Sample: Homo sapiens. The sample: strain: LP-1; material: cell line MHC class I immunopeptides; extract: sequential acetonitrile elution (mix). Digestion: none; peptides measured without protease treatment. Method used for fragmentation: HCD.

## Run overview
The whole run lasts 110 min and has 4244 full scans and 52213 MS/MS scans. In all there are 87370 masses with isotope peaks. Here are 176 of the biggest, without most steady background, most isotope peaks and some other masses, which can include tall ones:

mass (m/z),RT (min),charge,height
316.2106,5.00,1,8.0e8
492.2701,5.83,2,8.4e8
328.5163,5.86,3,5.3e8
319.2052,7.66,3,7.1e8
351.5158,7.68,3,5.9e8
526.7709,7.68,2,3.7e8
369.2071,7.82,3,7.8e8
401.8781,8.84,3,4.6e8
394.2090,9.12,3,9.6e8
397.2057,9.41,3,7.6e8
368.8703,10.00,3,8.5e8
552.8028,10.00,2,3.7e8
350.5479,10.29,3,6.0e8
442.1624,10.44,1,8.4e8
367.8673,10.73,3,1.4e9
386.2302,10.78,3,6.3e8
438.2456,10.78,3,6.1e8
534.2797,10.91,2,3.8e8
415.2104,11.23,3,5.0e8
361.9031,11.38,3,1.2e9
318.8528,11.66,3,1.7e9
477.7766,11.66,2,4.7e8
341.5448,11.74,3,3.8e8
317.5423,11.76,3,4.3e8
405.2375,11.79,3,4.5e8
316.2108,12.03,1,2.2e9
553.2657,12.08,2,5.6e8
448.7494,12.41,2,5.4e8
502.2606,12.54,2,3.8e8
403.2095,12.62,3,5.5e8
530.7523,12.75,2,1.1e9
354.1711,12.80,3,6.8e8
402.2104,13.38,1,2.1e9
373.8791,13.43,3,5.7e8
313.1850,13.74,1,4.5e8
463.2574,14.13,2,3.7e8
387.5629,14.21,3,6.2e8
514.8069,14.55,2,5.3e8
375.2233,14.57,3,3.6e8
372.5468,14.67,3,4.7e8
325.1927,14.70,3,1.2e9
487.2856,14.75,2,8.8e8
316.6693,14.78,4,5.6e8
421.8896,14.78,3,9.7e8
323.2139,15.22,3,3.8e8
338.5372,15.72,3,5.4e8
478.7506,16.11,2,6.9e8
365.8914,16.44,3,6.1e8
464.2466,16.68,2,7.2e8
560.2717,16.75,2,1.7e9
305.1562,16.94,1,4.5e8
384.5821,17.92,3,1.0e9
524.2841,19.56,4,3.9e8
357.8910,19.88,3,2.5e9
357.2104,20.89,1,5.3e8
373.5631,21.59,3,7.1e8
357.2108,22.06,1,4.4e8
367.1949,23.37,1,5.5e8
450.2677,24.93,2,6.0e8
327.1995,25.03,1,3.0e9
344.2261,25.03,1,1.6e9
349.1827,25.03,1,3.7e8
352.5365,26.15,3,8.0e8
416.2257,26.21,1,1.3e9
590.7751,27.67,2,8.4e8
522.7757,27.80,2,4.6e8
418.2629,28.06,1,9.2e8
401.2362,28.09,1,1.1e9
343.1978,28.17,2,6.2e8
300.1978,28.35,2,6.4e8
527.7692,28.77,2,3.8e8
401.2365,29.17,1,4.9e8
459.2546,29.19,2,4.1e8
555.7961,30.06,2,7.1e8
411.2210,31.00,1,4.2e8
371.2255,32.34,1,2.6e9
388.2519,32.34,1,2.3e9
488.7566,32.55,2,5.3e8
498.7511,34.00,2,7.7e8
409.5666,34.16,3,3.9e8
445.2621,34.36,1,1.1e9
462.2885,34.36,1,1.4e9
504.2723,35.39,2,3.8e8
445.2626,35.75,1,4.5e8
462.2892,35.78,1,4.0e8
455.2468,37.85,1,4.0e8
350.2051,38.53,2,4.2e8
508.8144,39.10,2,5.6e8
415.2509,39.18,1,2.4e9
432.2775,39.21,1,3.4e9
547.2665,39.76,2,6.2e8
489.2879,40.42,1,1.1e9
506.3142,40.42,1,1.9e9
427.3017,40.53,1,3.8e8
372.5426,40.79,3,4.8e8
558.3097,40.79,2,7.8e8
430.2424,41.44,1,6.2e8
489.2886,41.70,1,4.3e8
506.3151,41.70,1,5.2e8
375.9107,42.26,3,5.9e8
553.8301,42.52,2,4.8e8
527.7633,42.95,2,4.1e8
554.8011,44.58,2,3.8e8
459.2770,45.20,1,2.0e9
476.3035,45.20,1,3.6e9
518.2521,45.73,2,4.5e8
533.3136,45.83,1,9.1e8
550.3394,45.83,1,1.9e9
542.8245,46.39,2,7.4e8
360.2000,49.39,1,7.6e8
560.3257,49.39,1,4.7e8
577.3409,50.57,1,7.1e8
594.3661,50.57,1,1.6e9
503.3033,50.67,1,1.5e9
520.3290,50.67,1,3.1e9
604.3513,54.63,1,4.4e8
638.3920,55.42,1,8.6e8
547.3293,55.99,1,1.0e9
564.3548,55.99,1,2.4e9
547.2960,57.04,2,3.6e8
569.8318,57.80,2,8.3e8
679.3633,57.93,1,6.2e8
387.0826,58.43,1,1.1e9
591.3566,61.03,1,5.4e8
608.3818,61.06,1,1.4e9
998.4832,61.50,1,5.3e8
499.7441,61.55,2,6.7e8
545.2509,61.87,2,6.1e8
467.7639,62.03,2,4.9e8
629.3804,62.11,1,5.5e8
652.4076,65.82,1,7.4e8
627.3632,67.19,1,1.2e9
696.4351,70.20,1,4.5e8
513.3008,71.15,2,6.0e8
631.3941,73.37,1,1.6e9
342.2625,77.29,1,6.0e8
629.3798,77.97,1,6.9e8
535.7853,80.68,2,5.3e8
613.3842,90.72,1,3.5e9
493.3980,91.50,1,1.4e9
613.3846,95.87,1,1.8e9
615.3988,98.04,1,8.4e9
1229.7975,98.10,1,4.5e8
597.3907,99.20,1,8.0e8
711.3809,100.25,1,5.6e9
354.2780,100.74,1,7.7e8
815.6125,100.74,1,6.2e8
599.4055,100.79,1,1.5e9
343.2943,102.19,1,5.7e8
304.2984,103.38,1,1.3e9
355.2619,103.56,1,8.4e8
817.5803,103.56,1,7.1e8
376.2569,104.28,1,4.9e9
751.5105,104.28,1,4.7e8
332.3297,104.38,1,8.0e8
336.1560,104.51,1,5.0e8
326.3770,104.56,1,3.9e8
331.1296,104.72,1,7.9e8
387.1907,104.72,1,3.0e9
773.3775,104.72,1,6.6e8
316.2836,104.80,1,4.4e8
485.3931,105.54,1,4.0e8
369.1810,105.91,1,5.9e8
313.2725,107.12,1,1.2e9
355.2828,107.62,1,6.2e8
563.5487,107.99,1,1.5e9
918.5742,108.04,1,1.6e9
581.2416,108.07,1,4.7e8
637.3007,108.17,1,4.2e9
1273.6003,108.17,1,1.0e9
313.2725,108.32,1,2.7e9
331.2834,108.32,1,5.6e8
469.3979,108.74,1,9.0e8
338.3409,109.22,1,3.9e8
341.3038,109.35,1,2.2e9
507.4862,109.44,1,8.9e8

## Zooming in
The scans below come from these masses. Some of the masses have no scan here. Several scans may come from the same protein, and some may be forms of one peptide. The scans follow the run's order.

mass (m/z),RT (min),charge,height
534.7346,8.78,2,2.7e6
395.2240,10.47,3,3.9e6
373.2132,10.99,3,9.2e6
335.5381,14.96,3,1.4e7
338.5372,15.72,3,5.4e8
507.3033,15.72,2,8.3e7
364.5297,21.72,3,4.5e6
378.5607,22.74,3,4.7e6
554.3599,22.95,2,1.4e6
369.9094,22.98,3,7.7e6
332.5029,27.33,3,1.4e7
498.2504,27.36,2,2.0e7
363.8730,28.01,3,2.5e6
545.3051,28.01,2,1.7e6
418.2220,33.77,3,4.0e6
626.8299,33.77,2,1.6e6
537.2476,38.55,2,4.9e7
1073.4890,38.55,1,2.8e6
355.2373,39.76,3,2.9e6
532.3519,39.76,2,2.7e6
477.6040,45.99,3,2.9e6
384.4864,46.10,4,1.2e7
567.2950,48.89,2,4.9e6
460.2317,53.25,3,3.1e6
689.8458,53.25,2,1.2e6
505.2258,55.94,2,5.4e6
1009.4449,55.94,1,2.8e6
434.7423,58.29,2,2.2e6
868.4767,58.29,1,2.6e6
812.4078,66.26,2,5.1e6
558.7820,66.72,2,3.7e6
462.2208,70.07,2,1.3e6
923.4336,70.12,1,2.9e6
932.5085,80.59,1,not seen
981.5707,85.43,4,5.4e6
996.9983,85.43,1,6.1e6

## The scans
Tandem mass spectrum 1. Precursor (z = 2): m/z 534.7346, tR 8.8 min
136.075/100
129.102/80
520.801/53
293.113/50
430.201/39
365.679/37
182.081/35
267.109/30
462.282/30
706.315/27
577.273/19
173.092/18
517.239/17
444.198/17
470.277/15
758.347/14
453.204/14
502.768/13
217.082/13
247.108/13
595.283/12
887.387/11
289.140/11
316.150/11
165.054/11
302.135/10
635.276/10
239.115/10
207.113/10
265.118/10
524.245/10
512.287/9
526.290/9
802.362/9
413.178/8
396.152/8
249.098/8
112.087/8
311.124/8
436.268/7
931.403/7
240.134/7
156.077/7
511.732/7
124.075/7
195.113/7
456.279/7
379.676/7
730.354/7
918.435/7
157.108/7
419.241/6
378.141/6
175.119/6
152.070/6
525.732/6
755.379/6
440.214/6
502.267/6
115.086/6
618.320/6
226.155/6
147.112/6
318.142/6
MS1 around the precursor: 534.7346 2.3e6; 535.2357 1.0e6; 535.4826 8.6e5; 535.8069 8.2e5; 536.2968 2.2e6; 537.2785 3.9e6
Fragment matches:
- 182.081: y1
- 311.124: y2
- 802.362: y6
- 931.403: y7
- 267.109: b2
- 396.152: b3
- 524.245: b4
- 595.283: b5
- 758.347: b6
- 379.676: b6^2+
- 887.387: b7
- 444.198: b7^2+
- 293.113: y2-H2O
- 249.098: b2-H2O
- 378.141: b3-H2O
- 577.273: b5-H2O
- 289.140: b5-H2O^2+
- 239.115: a2
- 730.354: a6
- 525.732: precursor-H2O^2+
- 136.075: imm Y
Possible sequences: {"HEEKAYEY": 0.99}
Source protein: Zinc finger protein 655 (ZNF655, Q8N720)

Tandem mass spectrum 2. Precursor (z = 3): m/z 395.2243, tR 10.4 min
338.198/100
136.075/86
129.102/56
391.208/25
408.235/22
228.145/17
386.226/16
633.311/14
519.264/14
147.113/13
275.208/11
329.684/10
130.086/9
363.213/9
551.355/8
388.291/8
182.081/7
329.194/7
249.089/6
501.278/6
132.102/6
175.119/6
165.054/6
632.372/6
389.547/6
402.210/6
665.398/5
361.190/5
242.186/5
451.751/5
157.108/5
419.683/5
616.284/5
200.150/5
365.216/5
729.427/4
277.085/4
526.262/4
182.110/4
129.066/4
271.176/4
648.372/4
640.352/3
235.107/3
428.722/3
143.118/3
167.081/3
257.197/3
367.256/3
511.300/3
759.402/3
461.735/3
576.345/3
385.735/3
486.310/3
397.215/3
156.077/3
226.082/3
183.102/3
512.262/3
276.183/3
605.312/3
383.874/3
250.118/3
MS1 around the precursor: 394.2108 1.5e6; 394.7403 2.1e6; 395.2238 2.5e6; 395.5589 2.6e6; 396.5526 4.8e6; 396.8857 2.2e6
Fragment matches:
- 147.113: y1
- 275.208: y2
- 388.291: y3
- 551.355: y4
- 276.183: y4^2+
- 665.398: y5
- 228.145: b2
- 391.208: b3
- 519.264: b4
- 633.311: b5
- 129.102: y1-H2O
- 130.086: y1-NH3
- 257.197: y2-H2O
- 648.372: y5-NH3
- 616.284: b5-NH3
- 200.150: a2
- 363.213: a3
- 605.312: a5
- 389.547: precursor-NH3^3+
- 136.075: imm Y
Possible sequences: {"RAYQNYIKK": 0.99}
Source protein: Neprilysin (MME, P08473)

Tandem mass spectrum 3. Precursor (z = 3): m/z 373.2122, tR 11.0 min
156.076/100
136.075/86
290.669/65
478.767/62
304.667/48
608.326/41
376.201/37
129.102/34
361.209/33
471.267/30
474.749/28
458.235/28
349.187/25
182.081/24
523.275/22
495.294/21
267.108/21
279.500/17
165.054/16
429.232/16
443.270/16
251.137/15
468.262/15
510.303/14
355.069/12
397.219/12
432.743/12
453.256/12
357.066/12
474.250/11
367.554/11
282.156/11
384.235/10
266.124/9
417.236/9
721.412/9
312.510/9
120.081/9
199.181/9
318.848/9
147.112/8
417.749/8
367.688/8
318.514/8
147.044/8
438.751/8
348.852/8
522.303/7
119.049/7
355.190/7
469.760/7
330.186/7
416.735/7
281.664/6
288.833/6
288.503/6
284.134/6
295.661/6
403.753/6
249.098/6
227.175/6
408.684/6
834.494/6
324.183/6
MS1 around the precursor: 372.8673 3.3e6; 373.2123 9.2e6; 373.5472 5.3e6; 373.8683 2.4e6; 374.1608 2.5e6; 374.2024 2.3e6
Fragment matches:
- 156.076: y1
- 284.134: y2
- 397.219: y3
- 510.303: y4
- 324.183: y5^2+
- 384.235: b3
- 471.267: b4
- 608.326: b5
- 304.667: b5^2+
- 721.412: b6
- 361.209: b6^2+
- 834.494: b7
- 417.749: b7^2+
- 266.124: y2-H2O
- 267.108: y2-NH3
- 453.256: b4-H2O
- 295.661: b5-H2O^2+
- 443.270: a4
Possible sequences: {"RLNSHLIQH": 0.99}
Source protein: Zinc finger protein 655 (ZNF655, Q8N720)

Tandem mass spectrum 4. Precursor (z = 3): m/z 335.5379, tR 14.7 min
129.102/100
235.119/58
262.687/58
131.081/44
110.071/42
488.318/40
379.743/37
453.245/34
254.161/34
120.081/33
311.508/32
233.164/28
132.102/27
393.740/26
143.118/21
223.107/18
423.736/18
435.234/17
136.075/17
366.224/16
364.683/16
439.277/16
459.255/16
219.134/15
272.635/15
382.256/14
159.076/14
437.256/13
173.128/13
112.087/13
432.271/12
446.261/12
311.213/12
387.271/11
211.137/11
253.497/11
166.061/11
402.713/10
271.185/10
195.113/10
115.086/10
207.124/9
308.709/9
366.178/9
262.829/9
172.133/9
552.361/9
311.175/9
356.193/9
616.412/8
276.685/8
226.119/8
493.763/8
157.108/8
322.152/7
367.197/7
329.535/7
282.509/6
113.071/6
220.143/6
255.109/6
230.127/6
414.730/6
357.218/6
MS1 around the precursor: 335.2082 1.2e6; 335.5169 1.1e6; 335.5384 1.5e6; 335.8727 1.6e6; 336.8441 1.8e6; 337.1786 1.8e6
Fragment matches:
- 132.102: y1
- 219.134: y2
- 356.193: y3
- 453.245: y4
- 254.161: b2
- 382.256: b3
- 439.277: b4
- 220.143: b4^2+
- 552.361: b5
- 276.685: b5^2+
- 393.740: b7^2+
- 437.256: b8^2+
- 435.234: y4-H2O
- 211.137: b4-H2O^2+
- 329.535: precursor-H2O^3+
- 322.152: internal PHS
- 110.071: imm H
- 112.087: imm R-NH3
Possible sequences: {"RPKGLPHSL": 0.99}
Source protein: T-cell differentiation antigen CD6 (CD6, P30203)

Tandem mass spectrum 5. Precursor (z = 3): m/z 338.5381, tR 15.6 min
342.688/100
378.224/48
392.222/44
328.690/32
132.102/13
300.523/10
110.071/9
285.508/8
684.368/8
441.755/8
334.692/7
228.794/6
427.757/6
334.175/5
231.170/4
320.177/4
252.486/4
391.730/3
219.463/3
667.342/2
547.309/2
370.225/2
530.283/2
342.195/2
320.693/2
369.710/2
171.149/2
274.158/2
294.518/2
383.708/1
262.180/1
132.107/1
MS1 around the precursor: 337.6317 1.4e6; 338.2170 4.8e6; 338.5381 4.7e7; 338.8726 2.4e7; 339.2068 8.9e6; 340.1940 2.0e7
Fragment matches:
- 132.102: y1
- 231.170: y2
- 547.309: b4
- 274.158: b4^2+
- 684.368: b5
- 342.688: b5^2+
- 392.222: b6^2+
- 441.755: b7^2+
- 530.283: b4-NH3
- 667.342: b5-NH3
- 334.175: b5-NH3^2+
- 383.708: b6-NH3^2+
- 110.071: imm H
Possible sequences: {"RRYAHVVL": 0.98}
Source protein: Small ribosomal subunit protein uS13 (RPS18, P62269)

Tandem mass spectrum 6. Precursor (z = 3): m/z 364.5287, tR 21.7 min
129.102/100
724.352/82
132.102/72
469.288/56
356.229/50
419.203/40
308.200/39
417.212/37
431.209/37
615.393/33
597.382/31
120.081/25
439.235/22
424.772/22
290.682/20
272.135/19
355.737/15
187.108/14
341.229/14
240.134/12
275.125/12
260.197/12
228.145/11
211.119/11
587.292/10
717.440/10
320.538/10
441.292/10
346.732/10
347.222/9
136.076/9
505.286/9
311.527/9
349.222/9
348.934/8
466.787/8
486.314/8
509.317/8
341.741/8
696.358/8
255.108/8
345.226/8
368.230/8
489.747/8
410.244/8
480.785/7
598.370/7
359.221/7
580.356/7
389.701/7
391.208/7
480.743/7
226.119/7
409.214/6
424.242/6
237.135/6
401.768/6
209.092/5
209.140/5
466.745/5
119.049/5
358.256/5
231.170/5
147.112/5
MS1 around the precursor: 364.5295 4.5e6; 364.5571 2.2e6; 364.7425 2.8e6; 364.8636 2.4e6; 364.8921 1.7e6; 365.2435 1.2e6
Fragment matches:
- 132.102: y1
- 231.170: y2
- 368.230: y3
- 505.286: y4
- 272.135: b2
- 419.203: b3
- 587.292: b5
- 724.352: b6
- 431.209: b7^2+
- 480.743: b8^2+
- 255.108: b2-NH3
- 391.208: a3
- 696.358: a6
- 120.081: imm F
Possible sequences: {"DRFPAHHVI": 0.99}
Source protein: Peroxisomal N(1)-acetyl-spermine/spermidine oxidase (PAOX, Q6QHF9)

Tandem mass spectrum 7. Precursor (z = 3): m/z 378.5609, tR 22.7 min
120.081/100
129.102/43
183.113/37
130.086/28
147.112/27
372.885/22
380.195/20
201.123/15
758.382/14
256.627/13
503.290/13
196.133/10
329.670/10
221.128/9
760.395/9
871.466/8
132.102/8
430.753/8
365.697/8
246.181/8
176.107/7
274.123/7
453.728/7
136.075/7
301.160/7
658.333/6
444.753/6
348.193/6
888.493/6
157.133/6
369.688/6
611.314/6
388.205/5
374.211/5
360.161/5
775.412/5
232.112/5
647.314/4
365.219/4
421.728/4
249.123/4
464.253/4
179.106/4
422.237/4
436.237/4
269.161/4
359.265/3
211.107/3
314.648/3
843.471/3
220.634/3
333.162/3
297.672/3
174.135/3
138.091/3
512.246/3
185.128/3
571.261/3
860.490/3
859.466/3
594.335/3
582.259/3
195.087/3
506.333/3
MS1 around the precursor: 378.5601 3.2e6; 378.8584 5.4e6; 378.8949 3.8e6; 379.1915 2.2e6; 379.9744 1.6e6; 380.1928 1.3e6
Fragment matches:
- 147.112: y1
- 246.181: y2
- 359.265: y3
- 506.333: y4
- 503.290: y8^2+
- 775.412: b6
- 388.205: b6^2+
- 888.493: b7
- 444.753: b7^2+
- 129.102: y1-H2O
- 130.086: y1-NH3
- 512.246: b4-NH3
- 256.627: b4-NH3^2+
- 611.314: b5-NH3
- 758.382: b6-NH3
- 871.466: b7-NH3
- 436.237: b7-NH3^2+
- 372.885: precursor-NH3^3+
- 120.081: imm F
Possible sequences: {"KERDVFLVK": 0.99}
Source protein: Set1/Ash2 histone methyltransferase complex subunit ASH2 (ASH2L, Q9UBL3)

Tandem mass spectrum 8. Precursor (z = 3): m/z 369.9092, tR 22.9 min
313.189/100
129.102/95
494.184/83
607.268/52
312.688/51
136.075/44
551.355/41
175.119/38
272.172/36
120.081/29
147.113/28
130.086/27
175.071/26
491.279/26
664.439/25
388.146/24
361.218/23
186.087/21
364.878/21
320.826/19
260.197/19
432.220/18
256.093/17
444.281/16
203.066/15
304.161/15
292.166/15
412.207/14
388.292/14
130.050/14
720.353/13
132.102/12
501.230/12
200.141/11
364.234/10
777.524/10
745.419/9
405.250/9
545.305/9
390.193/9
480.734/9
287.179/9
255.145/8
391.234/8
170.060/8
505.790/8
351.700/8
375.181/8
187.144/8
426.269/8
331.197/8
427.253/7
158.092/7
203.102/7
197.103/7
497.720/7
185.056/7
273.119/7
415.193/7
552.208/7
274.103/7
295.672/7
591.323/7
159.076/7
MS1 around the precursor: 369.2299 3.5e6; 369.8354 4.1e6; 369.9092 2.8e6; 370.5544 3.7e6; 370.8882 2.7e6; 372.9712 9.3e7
Fragment matches:
- 147.113: y1
- 260.197: y2
- 388.292: y3
- 551.355: y4
- 664.439: y5
- 777.524: y6
- 331.197: b3
- 444.281: b4
- 129.102: y1-H2O
- 130.086: y1-NH3
- 313.189: b3-H2O
- 426.269: b4-H2O
- 427.253: b4-NH3
- 364.234: precursor-NH3^3+
- 405.250: internal LYK
- 136.075: imm Y
Possible sequences: {"KTTILYKLK": 0.85, "KTTLLYKLK": 0.15}
Source protein: ADP-ribosylation factor 5 (ARF5, P84085) (or a close relative)

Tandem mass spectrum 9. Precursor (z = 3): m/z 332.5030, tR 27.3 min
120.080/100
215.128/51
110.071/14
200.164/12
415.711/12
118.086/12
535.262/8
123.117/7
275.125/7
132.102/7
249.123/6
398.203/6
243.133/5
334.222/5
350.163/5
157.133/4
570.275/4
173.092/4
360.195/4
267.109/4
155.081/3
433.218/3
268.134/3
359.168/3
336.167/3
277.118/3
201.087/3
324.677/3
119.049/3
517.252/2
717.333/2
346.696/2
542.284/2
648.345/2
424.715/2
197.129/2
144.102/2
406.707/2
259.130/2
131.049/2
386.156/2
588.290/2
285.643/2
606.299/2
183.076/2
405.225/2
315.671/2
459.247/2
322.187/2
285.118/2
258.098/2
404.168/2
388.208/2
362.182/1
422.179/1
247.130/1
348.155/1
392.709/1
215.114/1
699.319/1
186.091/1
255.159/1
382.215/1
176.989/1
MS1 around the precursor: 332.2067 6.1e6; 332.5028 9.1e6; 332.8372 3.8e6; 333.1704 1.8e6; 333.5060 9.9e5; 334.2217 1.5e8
Fragment matches:
- 132.102: y1
- 398.203: y3
- 535.262: y4
- 268.134: y4^2+
- 648.345: y5
- 324.677: y5^2+
- 360.195: y6^2+
- 424.715: y7^2+
- 277.118: b2
- 348.155: b3
- 243.133: y2-H2O
- 517.252: y4-H2O
- 259.130: y4-H2O^2+
- 315.671: y5-H2O^2+
- 415.711: y7-H2O^2+
- 249.123: a2
- 173.092: internal EA-CO
- 183.076: internal EA-H2O
- 201.087: internal EA
- 247.130: internal HH-CO
- 267.109: internal HE
- 275.125: internal HH
- 322.187: internal AIH
- 386.156: internal HHE-H2O
- 388.208: internal IHH
- 404.168: internal HHE
- 459.247: internal AIHH
- 110.071: imm H
- 120.080: imm F
Possible sequences: {"FEAIHHEL": 0.99}
Source protein: Disks large homolog 5 (DLG5, Q8TDM6)

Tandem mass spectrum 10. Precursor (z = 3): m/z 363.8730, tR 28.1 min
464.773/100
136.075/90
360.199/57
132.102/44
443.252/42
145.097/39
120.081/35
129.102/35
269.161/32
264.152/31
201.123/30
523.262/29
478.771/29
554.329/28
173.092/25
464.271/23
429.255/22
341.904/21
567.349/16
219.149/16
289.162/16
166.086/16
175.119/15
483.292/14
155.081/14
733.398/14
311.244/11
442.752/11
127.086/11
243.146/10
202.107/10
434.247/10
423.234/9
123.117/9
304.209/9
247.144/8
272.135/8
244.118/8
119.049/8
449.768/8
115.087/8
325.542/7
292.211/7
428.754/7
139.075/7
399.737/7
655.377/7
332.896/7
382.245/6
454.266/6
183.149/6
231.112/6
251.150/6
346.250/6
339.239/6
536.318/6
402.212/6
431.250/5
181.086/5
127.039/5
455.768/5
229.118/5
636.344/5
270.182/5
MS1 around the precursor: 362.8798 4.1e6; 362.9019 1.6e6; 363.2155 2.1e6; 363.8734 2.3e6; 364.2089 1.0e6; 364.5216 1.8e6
Fragment matches:
- 175.119: y1
- 289.162: y2
- 360.199: y3
- 523.262: y4
- 636.344: y5
- 733.398: y6
- 431.250: y7^2+
- 229.118: b2
- 454.266: b4
- 567.349: b5
- 272.135: y2-NH3
- 201.123: a2
- 339.239: internal LKP
- 136.075: imm Y
Possible sequences: {"DLKPLYANR": 0.99}
Source protein: Transmembrane protein 255A (TMEM255A, Q5JRV8)

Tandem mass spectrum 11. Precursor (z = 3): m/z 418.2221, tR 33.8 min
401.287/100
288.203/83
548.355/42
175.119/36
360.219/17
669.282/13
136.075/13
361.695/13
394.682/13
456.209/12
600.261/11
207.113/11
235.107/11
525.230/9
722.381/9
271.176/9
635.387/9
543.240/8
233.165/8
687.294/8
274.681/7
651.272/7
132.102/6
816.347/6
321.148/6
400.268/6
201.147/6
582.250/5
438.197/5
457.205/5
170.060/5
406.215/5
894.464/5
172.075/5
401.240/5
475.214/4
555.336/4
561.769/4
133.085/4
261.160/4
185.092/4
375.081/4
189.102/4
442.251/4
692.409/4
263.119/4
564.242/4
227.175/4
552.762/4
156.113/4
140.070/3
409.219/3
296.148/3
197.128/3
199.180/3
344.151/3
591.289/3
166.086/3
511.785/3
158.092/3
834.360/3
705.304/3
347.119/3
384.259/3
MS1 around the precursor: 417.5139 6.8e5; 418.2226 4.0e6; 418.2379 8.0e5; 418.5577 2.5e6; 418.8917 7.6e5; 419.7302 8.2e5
Fragment matches:
- 175.119: y1
- 288.203: y2
- 401.287: y3
- 201.147: y3^2+
- 548.355: y4
- 274.681: y4^2+
- 635.387: y5
- 692.409: y6
- 894.464: y8
- 511.785: y9^2+
- 705.304: b7
- 158.092: y1-NH3
- 271.176: y2-NH3
- 384.259: y3-NH3
- 456.209: b4-H2O
- 543.240: b5-H2O
- 600.261: b6-H2O
- 687.294: b7-H2O
- 344.151: b7-H2O^2+
- 834.360: b8-H2O
- 199.180: internal LL-CO
- 207.113: internal SF-CO
- 227.175: internal LL
- 233.165: internal FL-CO
- 235.107: internal SF
- 261.160: internal FL
- 347.119: internal DSGS
Possible sequences: {"ETKDSGSFLLR": 0.99}
Source protein: Divergent protein kinase domain 2A (DIPK2A, Q8NDZ4)

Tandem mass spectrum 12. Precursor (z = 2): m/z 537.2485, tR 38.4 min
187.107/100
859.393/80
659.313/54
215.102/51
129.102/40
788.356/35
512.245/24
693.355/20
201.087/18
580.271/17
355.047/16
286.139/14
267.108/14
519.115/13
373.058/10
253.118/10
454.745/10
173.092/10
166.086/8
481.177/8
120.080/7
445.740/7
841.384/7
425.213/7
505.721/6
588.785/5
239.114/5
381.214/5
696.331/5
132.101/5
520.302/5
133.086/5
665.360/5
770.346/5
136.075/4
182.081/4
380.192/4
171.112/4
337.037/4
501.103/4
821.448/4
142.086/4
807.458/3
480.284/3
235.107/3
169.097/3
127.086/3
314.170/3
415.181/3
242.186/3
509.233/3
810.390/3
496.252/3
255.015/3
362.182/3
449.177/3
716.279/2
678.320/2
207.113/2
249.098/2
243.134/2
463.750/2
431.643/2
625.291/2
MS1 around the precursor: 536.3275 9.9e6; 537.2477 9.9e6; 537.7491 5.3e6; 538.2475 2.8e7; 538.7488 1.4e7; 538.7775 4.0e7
Fragment matches:
- 182.081: y1
- 425.213: y3
- 512.245: y4
- 659.313: y5
- 788.356: y6
- 859.393: y7
- 215.102: b2
- 286.139: b3
- 415.181: b4
- 770.346: y6-H2O
- 841.384: y7-H2O
- 187.107: a2
- 171.112: internal VA
- 173.092: internal AE-CO
- 201.087: internal AE
- 207.113: internal FS-CO
- 235.107: internal FS
- 120.080: imm F
- 136.075: imm Y
Possible sequences: {"DVAEFSSRY": 0.99}
Source protein: ATP-dependent RNA helicase DDX51 (DDX51, Q8N8A6)
Likely interfering peptide: HEIEALKSF, 2+, precursor 537.29. Ions: y1 166.086, y2 253.118, b2 267.108, b3 380.192, y3 381.214, b4 509.233, b5 580.271, b6 693.355, y7 807.458, b7 821.448

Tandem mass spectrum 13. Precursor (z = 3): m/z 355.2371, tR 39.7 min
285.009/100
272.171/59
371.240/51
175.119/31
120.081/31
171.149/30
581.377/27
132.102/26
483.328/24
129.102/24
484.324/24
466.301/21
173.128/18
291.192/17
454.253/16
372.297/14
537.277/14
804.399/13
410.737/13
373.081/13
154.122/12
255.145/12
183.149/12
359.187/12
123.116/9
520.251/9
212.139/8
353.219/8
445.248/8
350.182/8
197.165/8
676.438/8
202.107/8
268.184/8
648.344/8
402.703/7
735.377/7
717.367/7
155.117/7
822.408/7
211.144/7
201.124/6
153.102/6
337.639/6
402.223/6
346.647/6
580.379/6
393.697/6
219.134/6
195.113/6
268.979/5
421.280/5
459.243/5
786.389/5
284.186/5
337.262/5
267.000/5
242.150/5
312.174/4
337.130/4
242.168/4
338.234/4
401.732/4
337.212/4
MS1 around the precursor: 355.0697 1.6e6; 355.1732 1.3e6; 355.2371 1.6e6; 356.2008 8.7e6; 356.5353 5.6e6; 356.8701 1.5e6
Fragment matches:
- 175.119: y1
- 272.171: y2
- 371.240: y3
- 484.324: y4
- 581.377: y5
- 291.192: y5^2+
- 483.328: b4
- 242.168: b4^2+
- 580.379: b5
- 255.145: y2-NH3
- 337.262: b3-H2O
- 466.301: b4-NH3
- 676.438: b6-NH3
- 338.234: b6-H2O^2+
Possible sequences: {"KLLQPLVPR": 0.99}
Source protein: ATP-dependent RNA helicase DDX51 (DDX51, Q8N8A6)

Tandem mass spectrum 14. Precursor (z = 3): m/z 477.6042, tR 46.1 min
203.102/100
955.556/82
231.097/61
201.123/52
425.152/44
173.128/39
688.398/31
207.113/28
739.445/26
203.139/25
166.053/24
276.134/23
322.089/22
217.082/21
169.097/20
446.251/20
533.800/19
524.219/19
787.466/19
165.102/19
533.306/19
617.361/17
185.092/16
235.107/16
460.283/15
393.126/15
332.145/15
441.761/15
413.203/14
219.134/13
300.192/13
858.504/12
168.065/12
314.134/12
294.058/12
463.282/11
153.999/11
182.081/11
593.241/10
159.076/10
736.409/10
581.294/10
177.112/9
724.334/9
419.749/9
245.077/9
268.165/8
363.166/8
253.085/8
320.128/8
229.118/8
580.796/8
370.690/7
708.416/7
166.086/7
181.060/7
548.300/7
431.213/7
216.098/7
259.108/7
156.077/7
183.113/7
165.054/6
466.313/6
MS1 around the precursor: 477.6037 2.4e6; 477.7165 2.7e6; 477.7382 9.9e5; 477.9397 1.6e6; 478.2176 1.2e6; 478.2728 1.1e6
Fragment matches:
- 617.361: y6
- 688.398: y7
- 787.466: y8
- 858.504: y9
- 955.556: y10
- 201.123: b2
- 533.306: y11-H2O^2+
- 533.800: y11-NH3^2+
- 183.113: b2-H2O
- 173.128: a2
- 268.165: internal PAV
- 363.166: internal SFQ
Possible sequences: {"ISFQPAVAGIKGDK": 0.90}
Source protein: Integral membrane protein 2C (ITM2C, Q9NQX7)

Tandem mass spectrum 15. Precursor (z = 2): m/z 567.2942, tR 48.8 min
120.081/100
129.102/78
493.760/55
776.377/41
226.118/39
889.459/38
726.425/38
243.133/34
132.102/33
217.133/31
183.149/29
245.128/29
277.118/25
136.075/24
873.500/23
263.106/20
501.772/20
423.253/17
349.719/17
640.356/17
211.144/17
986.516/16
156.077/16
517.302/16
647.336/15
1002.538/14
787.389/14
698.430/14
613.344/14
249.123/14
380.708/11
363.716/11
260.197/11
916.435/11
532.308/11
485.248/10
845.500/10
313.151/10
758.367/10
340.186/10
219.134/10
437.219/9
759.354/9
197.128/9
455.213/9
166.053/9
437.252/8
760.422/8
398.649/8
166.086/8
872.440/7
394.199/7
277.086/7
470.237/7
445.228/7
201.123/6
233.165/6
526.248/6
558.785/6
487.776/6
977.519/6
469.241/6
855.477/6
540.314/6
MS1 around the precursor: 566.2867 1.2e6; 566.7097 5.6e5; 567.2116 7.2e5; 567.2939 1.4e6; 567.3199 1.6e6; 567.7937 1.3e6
Fragment matches:
- 132.102: y1
- 260.197: y2
- 532.308: y5
- 647.336: y6
- 776.377: y7
- 889.459: y8
- 986.516: y9
- 493.760: y9^2+
- 245.128: b2
- 758.367: y7-H2O
- 759.354: y7-NH3
- 872.440: y8-NH3
- 485.248: y9-NH3^2+
- 469.241: b4-H2O
- 217.133: a2
- 558.785: precursor-NH3^2+
- 340.186: internal PIE
- 455.213: internal PIED
- 526.248: internal PIEDA
- 120.081: imm F
Possible sequences: {"FPIEDASNKL": 0.99}
Source protein: Histone-lysine N-methyltransferase 2A (KMT2A, Q03164) (or a close relative)

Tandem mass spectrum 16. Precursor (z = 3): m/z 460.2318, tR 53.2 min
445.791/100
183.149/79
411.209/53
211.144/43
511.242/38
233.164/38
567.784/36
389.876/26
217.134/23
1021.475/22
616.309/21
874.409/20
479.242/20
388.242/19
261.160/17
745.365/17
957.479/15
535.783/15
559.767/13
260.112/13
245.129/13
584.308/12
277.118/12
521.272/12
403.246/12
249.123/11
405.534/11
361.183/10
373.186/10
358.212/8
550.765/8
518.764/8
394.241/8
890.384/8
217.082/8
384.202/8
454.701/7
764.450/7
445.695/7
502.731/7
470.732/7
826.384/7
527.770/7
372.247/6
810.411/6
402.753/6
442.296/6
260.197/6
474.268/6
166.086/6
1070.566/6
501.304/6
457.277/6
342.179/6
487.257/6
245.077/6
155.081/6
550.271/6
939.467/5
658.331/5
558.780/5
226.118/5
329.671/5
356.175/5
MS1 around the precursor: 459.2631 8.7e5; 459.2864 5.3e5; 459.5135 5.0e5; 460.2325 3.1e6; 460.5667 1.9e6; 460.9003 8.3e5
Fragment matches:
- 260.197: y2
- 521.272: y4
- 658.331: y5
- 329.671: y5^2+
- 745.365: y6
- 373.186: y6^2+
- 874.409: y7
- 1021.475: y8
- 511.242: y8^2+
- 567.784: y9^2+
- 616.309: y10^2+
- 411.209: y10^3+
- 245.129: b2
- 358.212: b3
- 457.277: y4-CH4SO
- 810.411: y7-CH4SO
- 957.479: y8-CH4SO
- 479.242: y8-CH4SO^2+
- 502.731: y8-NH3^2+
- 1070.566: y9-CH4SO
- 535.783: y9-CH4SO^2+
- 558.780: y9-H2O^2+
- 584.308: y10-CH4SO^2+
- 217.134: a2
- 487.257: internal PLFE
Possible sequences: {"FPLFESHM(+15.99)NKL": 0.99}
Source protein: Folliculin-interacting protein 1 (FNIP1, Q8TF40)

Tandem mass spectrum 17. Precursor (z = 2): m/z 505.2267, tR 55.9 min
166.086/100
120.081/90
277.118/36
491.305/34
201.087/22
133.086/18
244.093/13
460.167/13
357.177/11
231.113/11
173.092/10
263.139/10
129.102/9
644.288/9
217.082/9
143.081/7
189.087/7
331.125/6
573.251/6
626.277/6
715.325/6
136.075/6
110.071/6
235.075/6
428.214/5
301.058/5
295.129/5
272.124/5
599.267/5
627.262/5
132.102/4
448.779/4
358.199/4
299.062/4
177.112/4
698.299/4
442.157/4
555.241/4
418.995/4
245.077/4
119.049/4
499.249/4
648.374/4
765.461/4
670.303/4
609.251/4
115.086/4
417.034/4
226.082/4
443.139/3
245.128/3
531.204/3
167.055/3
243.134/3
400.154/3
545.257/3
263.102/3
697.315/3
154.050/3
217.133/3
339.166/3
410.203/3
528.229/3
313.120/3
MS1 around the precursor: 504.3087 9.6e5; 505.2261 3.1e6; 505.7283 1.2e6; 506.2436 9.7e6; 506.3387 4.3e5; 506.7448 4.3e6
Fragment matches:
- 166.086: y1
- 295.129: y2
- 217.082: b2
- 331.125: b3
- 460.167: b4
- 573.251: b5
- 644.288: b6
- 715.325: b7
- 277.118: y2-H2O
- 442.157: b4-H2O
- 443.139: b4-NH3
- 555.241: b5-H2O
- 626.277: b6-H2O
- 627.262: b6-NH3
- 697.315: b7-H2O
- 698.299: b7-NH3
- 189.087: a2
- 545.257: a5
- 115.086: internal AA-CO
- 143.081: internal AA
- 173.092: internal AE-CO
- 201.087: internal AE
- 226.082: internal EN-H2O
- 243.134: internal EL
- 244.093: internal EN
- 272.124: internal AAE
- 339.166: internal NEL-H2O
- 357.177: internal NEL
- 428.214: internal NELA
- 120.081: imm F
Possible sequences: {"SENELAAEF": 0.99}
Source protein: Colorectal mutant cancer protein (MCC, P23508)

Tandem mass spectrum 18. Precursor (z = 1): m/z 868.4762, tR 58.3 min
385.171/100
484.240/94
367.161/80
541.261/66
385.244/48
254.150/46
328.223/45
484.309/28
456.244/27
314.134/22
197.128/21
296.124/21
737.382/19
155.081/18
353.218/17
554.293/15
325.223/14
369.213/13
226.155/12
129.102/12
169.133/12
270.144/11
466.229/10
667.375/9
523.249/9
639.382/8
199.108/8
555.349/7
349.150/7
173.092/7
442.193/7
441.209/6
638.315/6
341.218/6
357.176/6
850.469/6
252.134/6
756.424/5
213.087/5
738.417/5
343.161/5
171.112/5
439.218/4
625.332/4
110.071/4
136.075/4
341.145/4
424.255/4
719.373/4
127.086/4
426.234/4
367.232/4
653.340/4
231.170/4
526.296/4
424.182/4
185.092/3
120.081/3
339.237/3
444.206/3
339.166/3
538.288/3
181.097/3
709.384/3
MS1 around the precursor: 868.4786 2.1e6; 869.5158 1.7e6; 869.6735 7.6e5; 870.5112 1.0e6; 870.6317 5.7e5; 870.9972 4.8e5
Fragment matches:
- 231.170: y2
- 328.223: y3
- 385.244: y4
- 484.309: y5
- 555.349: y6
- 213.087: b2
- 314.134: b3
- 385.171: b4
- 484.240: b5
- 541.261: b6
- 638.315: b7
- 737.382: b8
- 367.232: y4-H2O
- 367.161: b4-H2O
- 466.229: b5-H2O
- 523.249: b6-H2O
- 719.373: b8-H2O
- 185.092: a2
- 357.176: a4
- 456.244: a5
- 709.384: a8
- 850.469: precursor-H2O
- 127.086: internal GP-CO
- 155.081: internal GP
- 169.133: internal PV-CO
- 171.112: internal AV
- 173.092: internal TA
- 181.097: internal PT-H2O
- 197.128: internal PV
- 199.108: internal PT
- 252.134: internal PTA-H2O
- 254.150: internal VGP
- 270.144: internal PTA
- 353.218: internal VGPV
- 369.213: internal PTAV
- 426.234: internal PTAVG
Possible sequences: {"DPTAVGPVL": 0.99}
Source protein: Peroxisome proliferator-activated receptor gamma coactivator-related protein 1 (PPRC1, Q5VV67)

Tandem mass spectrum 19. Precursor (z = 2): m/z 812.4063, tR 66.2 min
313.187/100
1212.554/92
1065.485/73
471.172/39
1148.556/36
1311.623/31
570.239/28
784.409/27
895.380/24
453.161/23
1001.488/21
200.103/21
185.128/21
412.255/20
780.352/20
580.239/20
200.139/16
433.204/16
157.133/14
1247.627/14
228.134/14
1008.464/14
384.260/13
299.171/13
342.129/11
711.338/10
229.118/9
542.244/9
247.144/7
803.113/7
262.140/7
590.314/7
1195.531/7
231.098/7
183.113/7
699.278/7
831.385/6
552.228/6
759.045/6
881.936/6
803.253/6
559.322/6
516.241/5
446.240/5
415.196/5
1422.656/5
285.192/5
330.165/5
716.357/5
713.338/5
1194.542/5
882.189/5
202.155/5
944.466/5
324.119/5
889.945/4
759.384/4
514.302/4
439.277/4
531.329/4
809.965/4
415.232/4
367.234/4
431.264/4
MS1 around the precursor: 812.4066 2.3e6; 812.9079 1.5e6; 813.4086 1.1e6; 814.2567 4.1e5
Fragment matches:
- 262.140: y2
- 433.204: y4
- 580.239: y5
- 780.352: y7
- 895.380: y8
- 1008.464: y9
- 1065.485: y10
- 1212.554: y11
- 1311.623: y12
- 185.128: b2
- 313.187: b3
- 412.255: b4
- 559.322: b5
- 415.196: y4-H2O
- 516.241: y5-CH4SO
- 716.357: y7-CH4SO
- 831.385: y8-CH4SO
- 944.466: y9-CH4SO
- 1001.488: y10-CH4SO
- 1148.556: y11-CH4SO
- 1194.542: y11-H2O
- 1195.531: y11-NH3
- 1247.627: y12-CH4SO
- 1422.656: y13-NH3
- 711.338: y13-H2O^2+
- 157.133: a2
- 285.192: a3
- 384.260: a4
- 531.329: a5
- 200.103: internal AQ
- 200.139: internal QV-CO
- 228.134: internal QV
- 229.118: internal LD
- 247.144: internal VF
- 299.171: internal AQV
- 446.240: internal AQVF
Possible sequences: {"IAQVFGLDSIM(+15.99)GNKD": 0.99}
Source protein: Solute carrier family 2, facilitated glucose transporter member 1 (SLC2A1, P11166)

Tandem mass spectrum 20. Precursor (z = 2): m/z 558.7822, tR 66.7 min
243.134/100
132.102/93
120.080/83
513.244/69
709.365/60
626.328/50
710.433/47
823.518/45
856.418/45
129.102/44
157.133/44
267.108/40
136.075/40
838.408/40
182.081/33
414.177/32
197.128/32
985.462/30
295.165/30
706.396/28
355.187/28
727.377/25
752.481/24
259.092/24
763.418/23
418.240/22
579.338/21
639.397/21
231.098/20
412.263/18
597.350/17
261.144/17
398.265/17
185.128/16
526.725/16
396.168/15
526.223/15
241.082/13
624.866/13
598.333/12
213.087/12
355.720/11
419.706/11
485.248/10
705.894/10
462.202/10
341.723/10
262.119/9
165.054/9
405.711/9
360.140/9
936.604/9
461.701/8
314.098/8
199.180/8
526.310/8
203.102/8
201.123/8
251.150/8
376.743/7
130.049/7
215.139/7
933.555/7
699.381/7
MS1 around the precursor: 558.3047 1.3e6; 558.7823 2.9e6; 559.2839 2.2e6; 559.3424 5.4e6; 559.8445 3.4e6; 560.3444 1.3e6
Fragment matches:
- 132.102: y1
- 261.144: y2
- 267.108: b2
- 414.177: b3
- 513.244: b4
- 626.328: b5
- 727.377: b6
- 856.418: b7
- 985.462: b8
- 243.134: y2-H2O
- 396.168: b3-H2O
- 709.365: b6-H2O
- 355.187: b6-H2O^2+
- 838.408: b7-H2O
- 419.706: b7-H2O^2+
- 485.248: a4
- 598.333: a5
- 699.381: a6
- 197.128: internal LT-H2O
- 203.102: internal TE-CO
- 213.087: internal TE-H2O
- 215.139: internal LT
- 231.098: internal TE
- 241.082: internal EE-H2O
- 259.092: internal EE
- 360.140: internal TEE
- 120.080: imm F
Possible sequences: {"HEFVLTEEL": 0.99}
Source protein: Cell division cycle protein 27 homolog (CDC27, P30260)

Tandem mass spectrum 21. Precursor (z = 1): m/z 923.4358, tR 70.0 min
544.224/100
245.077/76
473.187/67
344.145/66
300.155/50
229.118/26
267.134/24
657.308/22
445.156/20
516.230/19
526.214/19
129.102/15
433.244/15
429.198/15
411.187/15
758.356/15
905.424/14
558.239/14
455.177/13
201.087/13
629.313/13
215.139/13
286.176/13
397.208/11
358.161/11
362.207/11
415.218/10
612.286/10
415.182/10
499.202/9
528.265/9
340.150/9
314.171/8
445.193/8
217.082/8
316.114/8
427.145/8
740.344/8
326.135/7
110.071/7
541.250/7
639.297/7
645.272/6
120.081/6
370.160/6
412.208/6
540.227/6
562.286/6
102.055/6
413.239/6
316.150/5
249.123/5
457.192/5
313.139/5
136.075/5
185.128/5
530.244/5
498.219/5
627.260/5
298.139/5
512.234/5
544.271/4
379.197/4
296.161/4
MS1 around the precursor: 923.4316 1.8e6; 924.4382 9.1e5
Fragment matches:
- 267.134: y2
- 245.077: b2
- 344.145: b3
- 473.187: b4
- 544.224: b5
- 657.308: b6
- 758.356: b7
- 249.123: y2-H2O
- 362.207: y3-H2O
- 433.244: y4-H2O
- 562.286: y5-H2O
- 455.177: b4-H2O
- 526.214: b5-H2O
- 639.297: b6-H2O
- 740.344: b7-H2O
- 217.082: a2
- 316.150: a3
- 445.193: a4
- 516.230: a5
- 629.313: a6
- 905.424: precursor-H2O
- 185.128: internal AL
- 201.087: internal EA
- 215.139: internal LT
- 229.118: internal EV
- 286.176: internal ALT
- 296.161: internal EAL-H2O
- 300.155: internal VEA
- 314.171: internal EAL
- 340.150: internal EVE-H2O
- 358.161: internal EVE
- 413.239: internal VEAL
- 415.218: internal EALT
- 429.198: internal EVEA
- 102.055: imm E
- 120.081: imm F
Possible sequences: {"DEVEALTF": 0.99}
Source protein: Striatin (STRN, O43815)

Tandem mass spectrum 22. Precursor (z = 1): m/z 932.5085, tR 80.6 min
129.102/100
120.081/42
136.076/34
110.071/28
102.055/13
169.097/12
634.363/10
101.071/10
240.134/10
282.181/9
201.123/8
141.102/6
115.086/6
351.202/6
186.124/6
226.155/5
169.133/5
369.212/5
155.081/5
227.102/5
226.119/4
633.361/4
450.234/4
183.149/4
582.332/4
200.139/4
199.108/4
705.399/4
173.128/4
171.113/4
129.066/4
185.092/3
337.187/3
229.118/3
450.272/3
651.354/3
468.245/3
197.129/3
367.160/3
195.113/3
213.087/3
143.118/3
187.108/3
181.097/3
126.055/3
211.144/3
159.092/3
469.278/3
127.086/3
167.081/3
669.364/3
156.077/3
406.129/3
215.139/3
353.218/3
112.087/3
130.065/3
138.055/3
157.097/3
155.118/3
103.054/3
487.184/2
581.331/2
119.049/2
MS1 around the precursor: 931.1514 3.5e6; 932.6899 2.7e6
Fragment matches:
- 633.361: y6
- 229.118: b2
- 468.245: b5
- 581.331: b6
- 450.234: b5-H2O
- 102.055: a1
- 201.123: a2
- 120.081: imm F
Possible sequences: {"EVAPALSVF": 0.95}
Source protein: Striatin (STRN, O43815)

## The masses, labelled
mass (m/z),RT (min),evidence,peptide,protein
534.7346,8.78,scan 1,HEEKAYEY,ZNF655
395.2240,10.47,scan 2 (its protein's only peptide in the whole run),RAYQNYIKK,MME (rests on one peptide)
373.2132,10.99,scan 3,RLNSHLIQH,ZNF655
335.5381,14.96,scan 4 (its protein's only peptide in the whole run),RPKGLPHSL,CD6 (rests on one peptide)
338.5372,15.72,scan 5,RRYAHVVL,RPS18
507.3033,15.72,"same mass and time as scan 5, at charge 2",RRYAHVVL,RPS18
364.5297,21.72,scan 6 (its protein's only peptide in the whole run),DRFPAHHVI,PAOX (rests on one peptide)
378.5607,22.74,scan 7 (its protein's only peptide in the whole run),KERDVFLVK,ASH2L (rests on one peptide)
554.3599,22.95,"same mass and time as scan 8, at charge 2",KTTILYKLK,ARF5 (or a close relative)
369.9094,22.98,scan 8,KTTILYKLK,ARF5 (or a close relative)
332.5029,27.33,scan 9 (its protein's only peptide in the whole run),FEAIHHEL,DLG5 (rests on one peptide)
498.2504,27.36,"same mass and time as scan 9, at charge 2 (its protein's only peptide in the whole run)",FEAIHHEL,DLG5 (rests on one peptide)
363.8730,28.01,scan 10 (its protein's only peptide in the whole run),DLKPLYANR,TMEM255A (rests on one peptide)
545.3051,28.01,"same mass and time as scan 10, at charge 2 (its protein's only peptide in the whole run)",DLKPLYANR,TMEM255A (rests on one peptide)
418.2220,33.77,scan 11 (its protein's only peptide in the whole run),ETKDSGSFLLR,DIPK2A (rests on one peptide)
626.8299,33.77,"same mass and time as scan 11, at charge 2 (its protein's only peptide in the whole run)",ETKDSGSFLLR,DIPK2A (rests on one peptide)
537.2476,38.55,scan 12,DVAEFSSRY,DDX51
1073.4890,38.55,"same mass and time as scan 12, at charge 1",DVAEFSSRY,DDX51
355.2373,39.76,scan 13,KLLQPLVPR,DDX51
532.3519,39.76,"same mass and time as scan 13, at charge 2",KLLQPLVPR,DDX51
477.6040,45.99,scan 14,ISFQPAVAGIKGDK,ITM2C
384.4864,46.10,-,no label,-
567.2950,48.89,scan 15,FPIEDASNKL,KMT2A (or a close relative)
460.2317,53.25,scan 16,FPLFESHM(+15.99)NKL,FNIP1
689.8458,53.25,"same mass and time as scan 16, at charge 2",FPLFESHM(+15.99)NKL,FNIP1
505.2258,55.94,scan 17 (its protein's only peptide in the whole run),SENELAAEF,MCC (rests on one peptide)
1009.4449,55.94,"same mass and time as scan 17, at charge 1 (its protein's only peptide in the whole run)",SENELAAEF,MCC (rests on one peptide)
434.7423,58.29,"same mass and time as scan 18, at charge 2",DPTAVGPVL,PPRC1
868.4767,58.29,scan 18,DPTAVGPVL,PPRC1
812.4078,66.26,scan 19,IAQVFGLDSIM(+15.99)GNKD,SLC2A1
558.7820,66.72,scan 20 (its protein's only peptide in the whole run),HEFVLTEEL,CDC27 (rests on one peptide)
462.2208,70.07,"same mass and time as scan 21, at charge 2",DEVEALTF,STRN
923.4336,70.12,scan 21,DEVEALTF,STRN
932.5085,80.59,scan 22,EVAPALSVF,STRN
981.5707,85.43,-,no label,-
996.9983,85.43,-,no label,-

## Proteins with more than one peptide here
- Scans 1 and 3: 2 peptides of Zinc finger protein 655 (ZNF655, Q8N720). These scans cover residues 353-360 and 390-398 of its 491 residues.
- Scans 12 and 13: 2 peptides of ATP-dependent RNA helicase DDX51 (DDX51, Q8N8A6). These scans cover residues 531-539 and 637-645 of its 666 residues.
- Scans 21 and 22: 2 peptides of Striatin (STRN, O43815). These scans cover residues 394-401 and 600-608 of its 780 residues.